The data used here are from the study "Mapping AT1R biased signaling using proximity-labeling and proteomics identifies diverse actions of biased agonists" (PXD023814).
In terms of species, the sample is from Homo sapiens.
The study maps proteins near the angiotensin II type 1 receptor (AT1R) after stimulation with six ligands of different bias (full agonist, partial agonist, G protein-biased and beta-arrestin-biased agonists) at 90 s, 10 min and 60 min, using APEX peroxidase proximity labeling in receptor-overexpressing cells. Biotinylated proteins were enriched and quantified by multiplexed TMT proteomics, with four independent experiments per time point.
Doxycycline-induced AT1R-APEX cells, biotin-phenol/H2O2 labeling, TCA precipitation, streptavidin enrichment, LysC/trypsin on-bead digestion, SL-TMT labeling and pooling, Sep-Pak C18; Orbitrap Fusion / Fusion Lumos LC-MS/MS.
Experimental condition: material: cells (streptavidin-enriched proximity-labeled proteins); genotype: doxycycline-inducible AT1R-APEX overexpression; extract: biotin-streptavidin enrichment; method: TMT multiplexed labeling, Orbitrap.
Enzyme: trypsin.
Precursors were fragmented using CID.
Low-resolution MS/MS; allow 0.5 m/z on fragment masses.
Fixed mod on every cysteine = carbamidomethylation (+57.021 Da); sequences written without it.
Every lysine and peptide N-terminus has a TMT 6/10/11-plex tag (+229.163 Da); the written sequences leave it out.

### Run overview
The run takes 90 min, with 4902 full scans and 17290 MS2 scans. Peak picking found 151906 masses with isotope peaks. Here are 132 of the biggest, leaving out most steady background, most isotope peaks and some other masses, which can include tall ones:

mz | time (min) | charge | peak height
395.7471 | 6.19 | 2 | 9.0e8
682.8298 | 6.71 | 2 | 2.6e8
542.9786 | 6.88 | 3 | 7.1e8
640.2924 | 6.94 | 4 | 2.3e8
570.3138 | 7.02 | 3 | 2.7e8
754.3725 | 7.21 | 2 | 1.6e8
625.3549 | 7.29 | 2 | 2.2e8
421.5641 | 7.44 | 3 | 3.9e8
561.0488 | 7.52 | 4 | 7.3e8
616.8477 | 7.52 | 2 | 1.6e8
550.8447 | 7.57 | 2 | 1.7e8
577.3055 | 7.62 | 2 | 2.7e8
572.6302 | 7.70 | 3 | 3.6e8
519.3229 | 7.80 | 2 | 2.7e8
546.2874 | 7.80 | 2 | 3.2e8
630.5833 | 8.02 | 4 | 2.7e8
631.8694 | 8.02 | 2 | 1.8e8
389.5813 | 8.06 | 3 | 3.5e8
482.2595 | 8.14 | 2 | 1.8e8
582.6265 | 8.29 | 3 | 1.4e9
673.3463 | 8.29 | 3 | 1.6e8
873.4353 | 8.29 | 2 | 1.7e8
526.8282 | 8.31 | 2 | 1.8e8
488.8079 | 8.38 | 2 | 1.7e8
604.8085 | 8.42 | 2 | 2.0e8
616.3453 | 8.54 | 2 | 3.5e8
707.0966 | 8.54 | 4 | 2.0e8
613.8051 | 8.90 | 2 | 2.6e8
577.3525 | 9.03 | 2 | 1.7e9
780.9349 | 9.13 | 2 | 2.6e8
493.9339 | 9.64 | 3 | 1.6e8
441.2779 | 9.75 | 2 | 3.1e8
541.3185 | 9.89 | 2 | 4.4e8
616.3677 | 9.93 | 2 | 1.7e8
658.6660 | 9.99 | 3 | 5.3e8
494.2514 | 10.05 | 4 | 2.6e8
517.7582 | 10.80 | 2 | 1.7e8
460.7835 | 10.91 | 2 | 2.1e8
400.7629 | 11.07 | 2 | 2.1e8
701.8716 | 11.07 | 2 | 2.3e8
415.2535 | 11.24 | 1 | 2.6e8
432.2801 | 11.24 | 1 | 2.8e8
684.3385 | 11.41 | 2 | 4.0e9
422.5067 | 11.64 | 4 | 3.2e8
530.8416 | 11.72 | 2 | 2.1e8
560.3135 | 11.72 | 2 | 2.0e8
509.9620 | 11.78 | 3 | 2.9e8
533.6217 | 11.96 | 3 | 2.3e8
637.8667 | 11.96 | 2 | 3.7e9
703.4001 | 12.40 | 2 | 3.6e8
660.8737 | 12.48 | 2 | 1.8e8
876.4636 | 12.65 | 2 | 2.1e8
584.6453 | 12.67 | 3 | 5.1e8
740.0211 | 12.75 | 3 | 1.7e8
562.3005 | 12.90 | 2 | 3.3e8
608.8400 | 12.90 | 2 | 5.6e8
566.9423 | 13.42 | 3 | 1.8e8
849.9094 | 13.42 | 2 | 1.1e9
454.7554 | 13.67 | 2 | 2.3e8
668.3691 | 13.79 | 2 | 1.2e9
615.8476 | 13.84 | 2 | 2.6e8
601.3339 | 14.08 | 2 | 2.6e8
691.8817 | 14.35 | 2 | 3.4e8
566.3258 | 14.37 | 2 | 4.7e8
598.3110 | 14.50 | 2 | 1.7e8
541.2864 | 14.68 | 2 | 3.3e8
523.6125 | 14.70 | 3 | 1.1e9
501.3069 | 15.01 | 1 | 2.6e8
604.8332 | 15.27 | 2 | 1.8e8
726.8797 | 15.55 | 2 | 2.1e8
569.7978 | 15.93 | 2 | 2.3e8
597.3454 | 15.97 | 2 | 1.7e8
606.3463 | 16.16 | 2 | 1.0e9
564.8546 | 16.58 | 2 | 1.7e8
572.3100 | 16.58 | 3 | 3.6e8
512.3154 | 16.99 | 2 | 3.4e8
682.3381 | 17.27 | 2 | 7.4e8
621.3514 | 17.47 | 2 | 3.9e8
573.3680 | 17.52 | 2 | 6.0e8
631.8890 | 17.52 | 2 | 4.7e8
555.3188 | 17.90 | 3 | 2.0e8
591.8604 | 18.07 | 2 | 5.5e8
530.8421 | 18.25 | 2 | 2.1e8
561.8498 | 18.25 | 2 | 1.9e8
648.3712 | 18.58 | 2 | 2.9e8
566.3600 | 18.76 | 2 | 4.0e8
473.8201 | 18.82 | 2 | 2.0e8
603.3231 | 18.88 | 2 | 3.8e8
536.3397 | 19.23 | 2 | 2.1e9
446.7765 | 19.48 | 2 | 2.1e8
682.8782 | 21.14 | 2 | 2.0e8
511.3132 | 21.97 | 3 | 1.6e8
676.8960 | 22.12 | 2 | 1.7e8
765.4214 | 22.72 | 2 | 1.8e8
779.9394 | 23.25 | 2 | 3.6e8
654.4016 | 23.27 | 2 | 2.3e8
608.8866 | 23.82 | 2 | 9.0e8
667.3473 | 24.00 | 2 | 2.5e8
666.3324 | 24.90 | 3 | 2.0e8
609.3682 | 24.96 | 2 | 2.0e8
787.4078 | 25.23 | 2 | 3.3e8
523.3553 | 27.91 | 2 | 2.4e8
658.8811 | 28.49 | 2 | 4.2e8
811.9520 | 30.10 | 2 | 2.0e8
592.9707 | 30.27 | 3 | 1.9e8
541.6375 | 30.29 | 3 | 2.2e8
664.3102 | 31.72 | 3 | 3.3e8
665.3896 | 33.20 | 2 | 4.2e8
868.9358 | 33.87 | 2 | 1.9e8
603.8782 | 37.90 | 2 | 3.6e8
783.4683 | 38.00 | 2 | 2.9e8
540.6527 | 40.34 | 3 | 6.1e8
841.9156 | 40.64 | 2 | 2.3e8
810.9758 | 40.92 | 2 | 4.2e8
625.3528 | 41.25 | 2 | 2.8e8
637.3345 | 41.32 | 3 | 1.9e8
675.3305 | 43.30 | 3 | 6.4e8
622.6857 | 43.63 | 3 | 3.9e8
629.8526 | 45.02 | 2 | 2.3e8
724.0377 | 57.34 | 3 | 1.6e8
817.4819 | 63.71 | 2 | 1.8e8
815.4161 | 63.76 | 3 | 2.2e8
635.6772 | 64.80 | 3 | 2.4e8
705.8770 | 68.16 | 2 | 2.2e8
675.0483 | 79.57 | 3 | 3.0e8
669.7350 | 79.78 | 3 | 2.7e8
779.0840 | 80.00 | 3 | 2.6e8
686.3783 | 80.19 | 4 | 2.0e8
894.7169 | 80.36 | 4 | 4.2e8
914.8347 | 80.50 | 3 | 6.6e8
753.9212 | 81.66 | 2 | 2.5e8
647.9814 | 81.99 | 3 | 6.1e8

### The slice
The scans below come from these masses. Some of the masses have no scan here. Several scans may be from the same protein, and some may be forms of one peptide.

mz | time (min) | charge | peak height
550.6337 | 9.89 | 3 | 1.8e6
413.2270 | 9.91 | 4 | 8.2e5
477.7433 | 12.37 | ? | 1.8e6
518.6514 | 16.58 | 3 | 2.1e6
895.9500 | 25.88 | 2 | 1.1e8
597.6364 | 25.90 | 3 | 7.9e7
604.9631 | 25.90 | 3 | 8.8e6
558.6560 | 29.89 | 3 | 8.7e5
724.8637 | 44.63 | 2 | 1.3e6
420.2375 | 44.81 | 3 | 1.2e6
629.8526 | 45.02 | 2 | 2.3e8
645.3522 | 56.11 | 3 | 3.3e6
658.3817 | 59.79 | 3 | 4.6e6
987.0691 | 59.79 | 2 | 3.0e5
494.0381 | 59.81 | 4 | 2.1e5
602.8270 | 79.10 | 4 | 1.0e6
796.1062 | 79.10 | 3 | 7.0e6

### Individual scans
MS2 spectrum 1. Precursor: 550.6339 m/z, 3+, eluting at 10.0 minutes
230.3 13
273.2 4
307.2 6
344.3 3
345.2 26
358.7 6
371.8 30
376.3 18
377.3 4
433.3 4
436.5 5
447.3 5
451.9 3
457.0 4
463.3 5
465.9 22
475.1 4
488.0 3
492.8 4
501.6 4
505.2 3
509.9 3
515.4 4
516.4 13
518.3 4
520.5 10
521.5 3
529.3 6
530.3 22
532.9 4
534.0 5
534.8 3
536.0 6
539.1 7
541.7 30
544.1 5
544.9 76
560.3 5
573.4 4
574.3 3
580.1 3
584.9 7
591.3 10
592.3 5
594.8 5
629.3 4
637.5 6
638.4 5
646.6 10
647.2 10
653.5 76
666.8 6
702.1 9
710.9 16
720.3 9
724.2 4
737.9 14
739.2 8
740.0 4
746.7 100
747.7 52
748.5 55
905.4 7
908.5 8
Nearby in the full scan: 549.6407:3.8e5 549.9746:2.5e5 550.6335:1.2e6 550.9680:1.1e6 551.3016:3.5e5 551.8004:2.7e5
Identified fragments: 345.2 (b1) | 376.3 (y1) | 377.3 (y1 M+1) | 463.3 (y2) | 465.9 (b6++) | 492.8 (y6++) | 530.3 (b7++) | 544.9 (parent-H2O+++) | 573.4 (y3-H2O) | 584.9 (y8++) | 591.3 (y3) | 592.3 (y3 M+1) | 653.5 (y9++) | 720.3 (y4)
ID: DHALLEEQSK plus a sodium ion in place of a proton (+21.982 Da), site not determined (fairly high)

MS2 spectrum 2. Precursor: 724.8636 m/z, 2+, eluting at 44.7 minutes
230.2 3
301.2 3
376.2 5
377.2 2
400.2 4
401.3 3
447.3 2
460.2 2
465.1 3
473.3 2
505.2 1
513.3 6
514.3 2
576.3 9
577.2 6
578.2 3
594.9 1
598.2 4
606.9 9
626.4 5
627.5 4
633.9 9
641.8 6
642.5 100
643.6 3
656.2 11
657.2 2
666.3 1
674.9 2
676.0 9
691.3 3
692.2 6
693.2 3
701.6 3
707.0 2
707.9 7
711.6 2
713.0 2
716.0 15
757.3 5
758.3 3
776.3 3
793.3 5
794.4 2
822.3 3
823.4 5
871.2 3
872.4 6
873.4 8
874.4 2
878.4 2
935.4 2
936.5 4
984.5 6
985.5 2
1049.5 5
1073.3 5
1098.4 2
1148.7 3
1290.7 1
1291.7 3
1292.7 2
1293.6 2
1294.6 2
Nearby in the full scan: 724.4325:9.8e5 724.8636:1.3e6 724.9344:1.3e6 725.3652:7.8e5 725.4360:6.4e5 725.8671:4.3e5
Identified fragments: 465.1 (y4) | 656.2 (b4) | 657.2 (b4 M+1) | 692.2 (y6) | 693.2 (y6 M+1) | 716.0 (parent-H2O++) | 757.3 (b5) | 758.3 (b5 M+1) | 776.3 (y7-NH3) | 793.3 (y7) | 794.4 (y7 M+1) | 871.2 (b6) | 984.5 (b7) | 985.5 (b7 M+1) | 1098.4 (b8)
ID: DDPVTNLNNAF (fairly high)

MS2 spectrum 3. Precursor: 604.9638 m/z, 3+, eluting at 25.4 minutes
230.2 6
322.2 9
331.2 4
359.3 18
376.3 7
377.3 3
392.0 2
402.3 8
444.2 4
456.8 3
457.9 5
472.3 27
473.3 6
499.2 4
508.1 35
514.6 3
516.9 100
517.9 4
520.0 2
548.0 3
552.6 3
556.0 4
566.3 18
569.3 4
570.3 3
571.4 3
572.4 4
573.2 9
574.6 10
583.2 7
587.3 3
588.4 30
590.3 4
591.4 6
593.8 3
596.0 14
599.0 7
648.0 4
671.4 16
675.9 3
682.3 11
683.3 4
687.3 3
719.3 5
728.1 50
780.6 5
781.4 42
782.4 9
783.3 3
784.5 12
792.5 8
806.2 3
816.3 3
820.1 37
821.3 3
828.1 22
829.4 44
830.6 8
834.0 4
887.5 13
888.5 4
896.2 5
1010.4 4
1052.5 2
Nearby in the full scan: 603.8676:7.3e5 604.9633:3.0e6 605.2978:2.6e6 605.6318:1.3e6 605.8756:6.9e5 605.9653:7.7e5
Identified fragments: 331.2 (a1) | 359.3 (y3) | 472.3 (b2) | 473.3 (b2 M+1) | 516.9 (y8++) | 566.3 (b8++) | 569.3 (b3) | 574.6 (y9++) | 671.4 (y11++) | 682.3 (y5) | 683.3 (y5 M+1) | 728.1 (y12++ or b10++) | 781.4 (b5) | 782.4 (b5 M+1) | 784.5 (b11++) | 820.1 (b12++)
ID: ELPPDQAEYCIAR with a sodium ion in place of a proton (+21.982 Da) (unlocalised) (fairly high)

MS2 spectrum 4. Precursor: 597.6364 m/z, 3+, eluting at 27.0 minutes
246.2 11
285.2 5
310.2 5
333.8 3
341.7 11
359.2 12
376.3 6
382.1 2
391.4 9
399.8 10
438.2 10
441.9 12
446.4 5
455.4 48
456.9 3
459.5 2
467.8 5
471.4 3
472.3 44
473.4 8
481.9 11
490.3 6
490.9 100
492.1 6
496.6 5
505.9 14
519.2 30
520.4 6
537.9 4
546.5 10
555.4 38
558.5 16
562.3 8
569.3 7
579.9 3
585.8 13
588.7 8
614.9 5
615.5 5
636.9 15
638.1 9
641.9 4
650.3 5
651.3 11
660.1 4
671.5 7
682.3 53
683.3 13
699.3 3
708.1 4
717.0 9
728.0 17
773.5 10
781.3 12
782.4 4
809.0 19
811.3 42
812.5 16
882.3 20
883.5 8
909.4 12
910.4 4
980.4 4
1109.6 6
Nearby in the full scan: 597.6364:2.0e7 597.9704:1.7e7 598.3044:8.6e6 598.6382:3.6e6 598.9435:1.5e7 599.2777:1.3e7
Relative to scan 3, the neutral mass is about 21.98 Da lighter. Shared peaks include scan 3's b2, b3, b5 and y5. Moved by the same mass, divided by the ion's charge: that scan's b8++ to 555.4, b11++ to 773.5, b12++ to 809.0, y8++ to 505.9.
Identified fragments: 246.2 (y2) | 341.7 (y5++) | 359.2 (y3 or b1) | 391.4 (b5++) | 441.9 (y7++) | 455.4 (b6++) | 472.3 (b2) | 473.4 (b2 M+1) | 481.9 (b7-H2O++) | 490.9 (b7++) | 505.9 (y8++) | 519.2 (y4) | 520.4 (y4 M+1) | 546.5 (b8-H2O++) | 555.4 (b8++) | 569.3 (b3) | 636.9 (b9++) | 651.3 (y11-H2O++) | 682.3 (y5) | 683.3 (y5 M+1) | 717.0 (y12++ or b10++) | 773.5 (b11++) | 781.3 (b5) | 782.4 (b5 M+1) | 809.0 (b12++) | 811.3 (y6) | 812.5 (y6 M+1) | 882.3 (y7) | 883.5 (y7 M+1) | 909.4 (b6) | 910.4 (b6 M+1) | 980.4 (b7) | 1109.6 (b8)
ID: ELPPDQAEYCIAR (high)

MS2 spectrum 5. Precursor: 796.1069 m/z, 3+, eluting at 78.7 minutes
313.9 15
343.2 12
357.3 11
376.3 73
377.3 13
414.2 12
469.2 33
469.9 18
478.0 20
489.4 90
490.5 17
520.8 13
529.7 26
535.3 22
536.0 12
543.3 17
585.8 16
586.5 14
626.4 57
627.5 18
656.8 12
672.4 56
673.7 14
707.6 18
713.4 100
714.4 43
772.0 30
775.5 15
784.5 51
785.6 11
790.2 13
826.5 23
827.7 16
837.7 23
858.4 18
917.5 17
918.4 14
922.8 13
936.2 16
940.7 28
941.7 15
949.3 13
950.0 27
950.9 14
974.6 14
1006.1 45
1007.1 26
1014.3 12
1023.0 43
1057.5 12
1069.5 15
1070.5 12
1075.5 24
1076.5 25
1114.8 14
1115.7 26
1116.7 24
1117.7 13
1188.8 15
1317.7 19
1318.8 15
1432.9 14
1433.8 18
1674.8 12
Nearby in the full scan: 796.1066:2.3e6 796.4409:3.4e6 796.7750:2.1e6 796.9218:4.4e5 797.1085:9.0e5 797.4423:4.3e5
Identified fragments: 313.9 (y3++) | 343.2 (b1) | 357.3 (y4++) | 376.3 (y1) | 377.3 (y1 M+1) | 478.0 (y6++) | 489.4 (y2) | 490.5 (y2 M+1) | 535.3 (y7++) | 543.3 (b3) | 585.8 (b9-H2O++) | 626.4 (y3) | 627.5 (y3 M+1) | 656.8 (y9++) | 672.4 (b4) | 713.4 (y4) | 714.4 (y4 M+1) | 772.0 (b12-H2O++) | 775.5 (a5) | 790.2 (parent-H2O+++) | 826.5 (y5) | 827.7 (y5 M+1) | 837.7 (b13++) | 858.4 (y13++) | 917.5 (b6) | 922.8 (y14++) | 940.7 (b15-H2O++) | 949.3 (b15++) | 974.6 (b7) | 1006.1 (b16++) | 1023.0 (y16++) | 1069.5 (y7) | 1070.5 (y7 M+1) | 1075.5 (b8) | 1317.7 (b10) | 1318.8 (b10 M+1)
ID: ISIEMNGTLEDQLSHLK (high)

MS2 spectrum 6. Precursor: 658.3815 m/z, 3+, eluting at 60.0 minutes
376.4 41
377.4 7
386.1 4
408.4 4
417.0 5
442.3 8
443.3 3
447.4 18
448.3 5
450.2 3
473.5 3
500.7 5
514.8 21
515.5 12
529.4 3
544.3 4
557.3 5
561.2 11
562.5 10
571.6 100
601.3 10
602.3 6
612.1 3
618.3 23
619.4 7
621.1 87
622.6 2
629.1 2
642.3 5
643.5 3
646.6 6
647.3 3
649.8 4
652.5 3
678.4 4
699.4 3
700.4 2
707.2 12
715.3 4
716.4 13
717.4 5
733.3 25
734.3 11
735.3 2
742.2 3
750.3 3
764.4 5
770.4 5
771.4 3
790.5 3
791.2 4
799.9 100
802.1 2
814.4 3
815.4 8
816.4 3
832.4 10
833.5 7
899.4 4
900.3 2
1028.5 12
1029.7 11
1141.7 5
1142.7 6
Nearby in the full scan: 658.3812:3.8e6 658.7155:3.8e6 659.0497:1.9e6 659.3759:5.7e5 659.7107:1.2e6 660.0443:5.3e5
Identified fragments: 376.4 (y1) | 377.4 (y1 M+1) | 442.3 (b2) | 443.3 (b2 M+1) | 447.4 (y2) | 448.3 (y2 M+1) | 450.2 (b7++) | 514.8 (b8++) | 529.4 (b3) | 544.3 (y3-NH3) | 561.2 (y3) | 571.6 (b9++) | 601.3 (y4-NH3) | 618.3 (y4) | 619.4 (y4 M+1) | 621.1 (b10++) | 642.3 (b4) | 643.5 (b4 M+1) | 678.4 (b11++) | 699.4 (b5) | 707.2 (b12++) | 715.3 (y5-H2O) | 716.4 (y5-NH3) | 717.4 (y5-NH3 M+1) | 733.3 (y5) | 734.3 (y5 M+1) | 770.4 (b6) | 771.4 (b6 M+1) | 799.9 (b14++) | 814.4 (y6-H2O) | 815.4 (y6-NH3) | 816.4 (y6-NH3 M+1) | 832.4 (y6) | 1028.5 (b8) | 1141.7 (b9)
ID: LVSIGAEEIVDGNAK (high)

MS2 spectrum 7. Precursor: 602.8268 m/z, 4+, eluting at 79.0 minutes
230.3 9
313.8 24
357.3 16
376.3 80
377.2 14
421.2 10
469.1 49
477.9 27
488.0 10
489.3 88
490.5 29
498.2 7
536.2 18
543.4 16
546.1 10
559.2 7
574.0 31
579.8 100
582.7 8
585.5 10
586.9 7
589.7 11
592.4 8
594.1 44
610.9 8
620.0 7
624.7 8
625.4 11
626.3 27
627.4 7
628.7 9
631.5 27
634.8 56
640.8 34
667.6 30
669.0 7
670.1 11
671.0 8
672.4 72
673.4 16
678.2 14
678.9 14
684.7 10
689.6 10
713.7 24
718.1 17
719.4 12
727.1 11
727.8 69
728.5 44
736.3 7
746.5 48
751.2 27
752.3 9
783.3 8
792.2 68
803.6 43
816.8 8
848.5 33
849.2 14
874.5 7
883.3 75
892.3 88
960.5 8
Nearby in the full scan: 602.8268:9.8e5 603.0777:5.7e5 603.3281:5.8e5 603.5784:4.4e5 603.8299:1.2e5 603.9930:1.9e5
Compared with scan 5, the neutral mass is about 21.98 Da heavier. The peaks in common include scan 5's b3, b4, y1, y2, y3, y3++, y4++ and y6++. Moved by the same mass, divided by the ion's charge: scan 5's b13++ to 848.5, b15++ to 960.5, y9++ to 667.6.
Identified fragments: 313.8 (y3++) | 357.3 (y4++) | 376.3 (y1) | 377.2 (y1 M+1) | 477.9 (y6++) | 489.3 (y2) | 490.5 (y2 M+1) | 498.2 (y11+++) | 536.2 (y12+++) | 543.4 (b3) | 579.8 (y13+++) | 610.9 (y8++) | 626.3 (y3) | 627.4 (y3 M+1) | 667.6 (y9++) | 672.4 (b4) | 673.4 (b4 M+1) | 689.6 (y16+++) | 718.1 (y10++) | 727.8 (b11++) | 746.5 (y11++) | 792.2 (b12++) | 803.6 (y12++) | 848.5 (b13++) | 892.3 (b14++) | 960.5 (b15++)
ID: ISIEMNGTLEDQLSHLK, carrying a sodium ion in place of a proton (+21.982 Da) at an undetermined site (fairly high)

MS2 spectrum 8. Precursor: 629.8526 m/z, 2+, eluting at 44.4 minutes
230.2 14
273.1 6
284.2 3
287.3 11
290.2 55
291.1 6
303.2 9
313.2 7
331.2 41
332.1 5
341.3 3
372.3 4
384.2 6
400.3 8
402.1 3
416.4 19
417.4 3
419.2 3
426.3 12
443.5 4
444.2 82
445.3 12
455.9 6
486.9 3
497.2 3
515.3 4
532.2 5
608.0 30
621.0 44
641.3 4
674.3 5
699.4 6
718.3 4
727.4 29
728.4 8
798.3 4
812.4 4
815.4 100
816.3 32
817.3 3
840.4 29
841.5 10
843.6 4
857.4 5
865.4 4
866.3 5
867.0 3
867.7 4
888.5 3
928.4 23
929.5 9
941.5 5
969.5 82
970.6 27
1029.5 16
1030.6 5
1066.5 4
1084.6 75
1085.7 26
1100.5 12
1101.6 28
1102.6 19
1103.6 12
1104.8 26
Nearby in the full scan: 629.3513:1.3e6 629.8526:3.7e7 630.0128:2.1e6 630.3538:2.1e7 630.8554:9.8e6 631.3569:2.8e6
Identified fragments: 273.1 (y2-NH3) | 290.2 (y2) | 303.2 (a1) | 331.2 (b1) | 402.1 (y3-NH3) | 416.4 (a2) | 419.2 (y3) | 426.3 (b2-H2O) | 444.2 (b2) | 445.3 (b2 M+1) | 515.3 (y4-NH3) | 532.2 (y4) | 621.0 (parent-H2O++) | 699.4 (a4) | 718.3 (y5) | 727.4 (b4) | 728.4 (b4 M+1) | 798.3 (y6-NH3) | 815.4 (y6) | 816.3 (y6 M+1) | 840.4 (b5) | 841.5 (b5 M+1) | 928.4 (y7) | 929.5 (y7 M+1) | 969.5 (b6) | 970.6 (b6 M+1) | 1066.5 (b7-H2O) | 1084.6 (b7) | 1085.7 (b7 M+1)
ID: TIPWLEDR (high)

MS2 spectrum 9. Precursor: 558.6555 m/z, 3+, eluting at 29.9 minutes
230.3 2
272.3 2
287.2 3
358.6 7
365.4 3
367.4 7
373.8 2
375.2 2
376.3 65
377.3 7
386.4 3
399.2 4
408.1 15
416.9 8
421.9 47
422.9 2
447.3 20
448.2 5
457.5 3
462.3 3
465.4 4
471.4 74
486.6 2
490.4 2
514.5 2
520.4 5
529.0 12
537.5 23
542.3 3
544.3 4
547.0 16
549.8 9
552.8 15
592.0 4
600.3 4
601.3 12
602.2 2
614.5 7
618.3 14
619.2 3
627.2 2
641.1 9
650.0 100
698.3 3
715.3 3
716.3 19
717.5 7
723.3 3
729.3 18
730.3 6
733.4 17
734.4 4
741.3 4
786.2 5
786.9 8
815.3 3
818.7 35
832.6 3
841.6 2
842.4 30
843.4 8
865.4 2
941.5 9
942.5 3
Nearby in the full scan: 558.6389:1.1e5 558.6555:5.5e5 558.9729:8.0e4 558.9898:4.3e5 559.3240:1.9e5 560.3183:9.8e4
Against scan 6, this peptide measures about 299.18 Da lighter. Shared peaks include that scan's y1, y2, y4 and y5. Shifted by that mass, divided by the ion's charge: scan 6's b8 to 729.3 (b5 here), b9 to 842.4 (b6 here), b9++ to 421.9 (b6++ here), b10++ to 471.4 (b7++ here), b14++ to 650.0 (b11++ here).
Identified fragments: 376.3 (y1) | 377.3 (y1 M+1) | 416.9 (y6++) | 421.9 (b6++) | 447.3 (y2) | 448.2 (y2 M+1) | 471.4 (b7++) | 529.0 (b8++ or y8-H2O++) | 544.3 (y3-NH3) | 552.8 (parent-H2O+++) | 601.3 (y4-NH3) | 618.3 (y4) | 619.2 (y4 M+1) | 641.1 (b11-H2O++) | 650.0 (b11++) | 716.3 (y5-NH3) | 717.5 (y5-NH3 M+1) | 729.3 (b5) | 730.3 (b5 M+1) | 733.4 (y5) | 734.4 (y5 M+1) | 842.4 (b6) | 843.4 (b6 M+1) | 941.5 (b7) | 942.5 (b7 M+1)
ID: IGAEEIVDGNAK (high)

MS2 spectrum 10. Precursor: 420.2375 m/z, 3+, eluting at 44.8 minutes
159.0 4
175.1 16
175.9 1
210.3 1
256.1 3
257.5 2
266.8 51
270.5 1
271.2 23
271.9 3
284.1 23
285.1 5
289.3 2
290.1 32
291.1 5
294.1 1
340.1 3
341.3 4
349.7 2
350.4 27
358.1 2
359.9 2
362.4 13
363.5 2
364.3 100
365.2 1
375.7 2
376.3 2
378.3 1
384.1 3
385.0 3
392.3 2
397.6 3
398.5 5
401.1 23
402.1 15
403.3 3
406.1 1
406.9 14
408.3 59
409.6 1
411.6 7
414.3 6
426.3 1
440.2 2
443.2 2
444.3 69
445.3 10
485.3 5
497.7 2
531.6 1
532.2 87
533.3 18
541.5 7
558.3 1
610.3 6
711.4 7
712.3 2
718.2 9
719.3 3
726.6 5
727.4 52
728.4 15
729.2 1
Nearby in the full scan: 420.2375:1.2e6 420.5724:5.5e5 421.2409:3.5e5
The same neutral mass as scan 8, in a different charge state and at about the same time. The peaks in common include scan 8's b2, b4, y2, y4 and y5.
Identified fragments: 175.1 (y1) | 266.8 (y4++) | 271.2 (b3++) | 290.1 (y2) | 364.3 (b4++) | 401.1 (y3-H2O) | 408.3 (y6++) | 444.3 (b2) | 445.3 (b2 M+1) | 485.3 (b6++) | 532.2 (y4) | 533.3 (y4 M+1) | 541.5 (b3) | 718.2 (y5) | 719.3 (y5 M+1) | 727.4 (b4) | 728.4 (b4 M+1)
ID: TIPWLEDR (high)

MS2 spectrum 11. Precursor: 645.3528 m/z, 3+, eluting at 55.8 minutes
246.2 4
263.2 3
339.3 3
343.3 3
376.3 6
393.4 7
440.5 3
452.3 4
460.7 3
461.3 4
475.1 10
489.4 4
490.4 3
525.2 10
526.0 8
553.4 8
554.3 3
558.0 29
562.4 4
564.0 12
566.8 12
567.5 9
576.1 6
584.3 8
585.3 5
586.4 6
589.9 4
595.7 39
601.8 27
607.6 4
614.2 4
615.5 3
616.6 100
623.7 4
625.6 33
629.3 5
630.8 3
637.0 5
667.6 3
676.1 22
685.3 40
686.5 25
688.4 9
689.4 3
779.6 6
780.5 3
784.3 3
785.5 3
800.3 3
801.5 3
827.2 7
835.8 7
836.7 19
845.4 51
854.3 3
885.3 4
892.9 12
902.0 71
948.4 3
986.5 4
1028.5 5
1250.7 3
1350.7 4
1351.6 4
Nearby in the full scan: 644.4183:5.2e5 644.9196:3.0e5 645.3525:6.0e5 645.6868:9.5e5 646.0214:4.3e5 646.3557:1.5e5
Identified fragments: 246.2 (y2) | 343.3 (b1) | 525.2 (b8++) | 566.8 (b9-H2O++) | 584.3 (y5) | 616.6 (b10-H2O++) | 625.6 (b10++) | 676.1 (b11++) | 685.3 (y6) | 688.4 (b5) | 689.4 (b5 M+1) | 784.3 (y7) | 785.5 (b6) | 845.4 (b14++) | 885.3 (y8) | 892.9 (b15-H2O++ or b15-NH3++) | 948.4 (b7) | 986.5 (y9) | 1350.7 (b11) | 1351.6 (b11 M+1)
ID: LSGSNPYTTVTPQIIN (fairly high)

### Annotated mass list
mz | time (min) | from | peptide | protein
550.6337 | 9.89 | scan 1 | DHALLEEQSK + a sodium ion in place of a proton (+21.982 Da) (site open) | ACTN4
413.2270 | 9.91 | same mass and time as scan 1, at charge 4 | DHALLEEQSK and a sodium ion in place of a proton (+21.982 Da), position not fixed by the fragments | ACTN4
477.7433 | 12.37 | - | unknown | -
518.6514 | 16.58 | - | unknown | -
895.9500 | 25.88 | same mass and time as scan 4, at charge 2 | ELPPDQAEYCIAR | ACTN4 (or a close relative)
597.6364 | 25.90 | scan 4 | ELPPDQAEYCIAR | ACTN4 (or a close relative)
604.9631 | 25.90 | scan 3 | ELPPDQAEYCIAR + a sodium ion in place of a proton (+21.982 Da) (site open) | ACTN4 (or a close relative)
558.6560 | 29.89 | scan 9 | IGAEEIVDGNAK | ACTN4
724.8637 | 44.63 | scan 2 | DDPVTNLNNAF | ACTN4
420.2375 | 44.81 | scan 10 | TIPWLEDR | ACTN4
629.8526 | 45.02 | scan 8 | TIPWLEDR | ACTN4
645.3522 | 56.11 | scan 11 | LSGSNPYTTVTPQIIN | ACTN4
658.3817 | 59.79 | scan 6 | LVSIGAEEIVDGNAK | ACTN4
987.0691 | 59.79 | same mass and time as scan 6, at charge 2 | LVSIGAEEIVDGNAK | ACTN4
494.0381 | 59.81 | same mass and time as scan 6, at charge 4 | LVSIGAEEIVDGNAK | ACTN4
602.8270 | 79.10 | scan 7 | ISIEMNGTLEDQLSHLK with a sodium ion in place of a proton (+21.982 Da); the site is not settled | ACTN4
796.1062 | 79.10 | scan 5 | ISIEMNGTLEDQLSHLK | ACTN4

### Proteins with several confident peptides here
- Scans 1, 2, 3, 4, 5, 6, 7, 8, 9, 10 and 11: 8 peptides of Alpha-actinin-4 (ACTN4, O43707). These scans cover residues 126-140, 218-228, 312-319, 605-620, 634-643, 675-691 and 870-882 of its 911 residues. 1 of the peptides could also come from a close relative.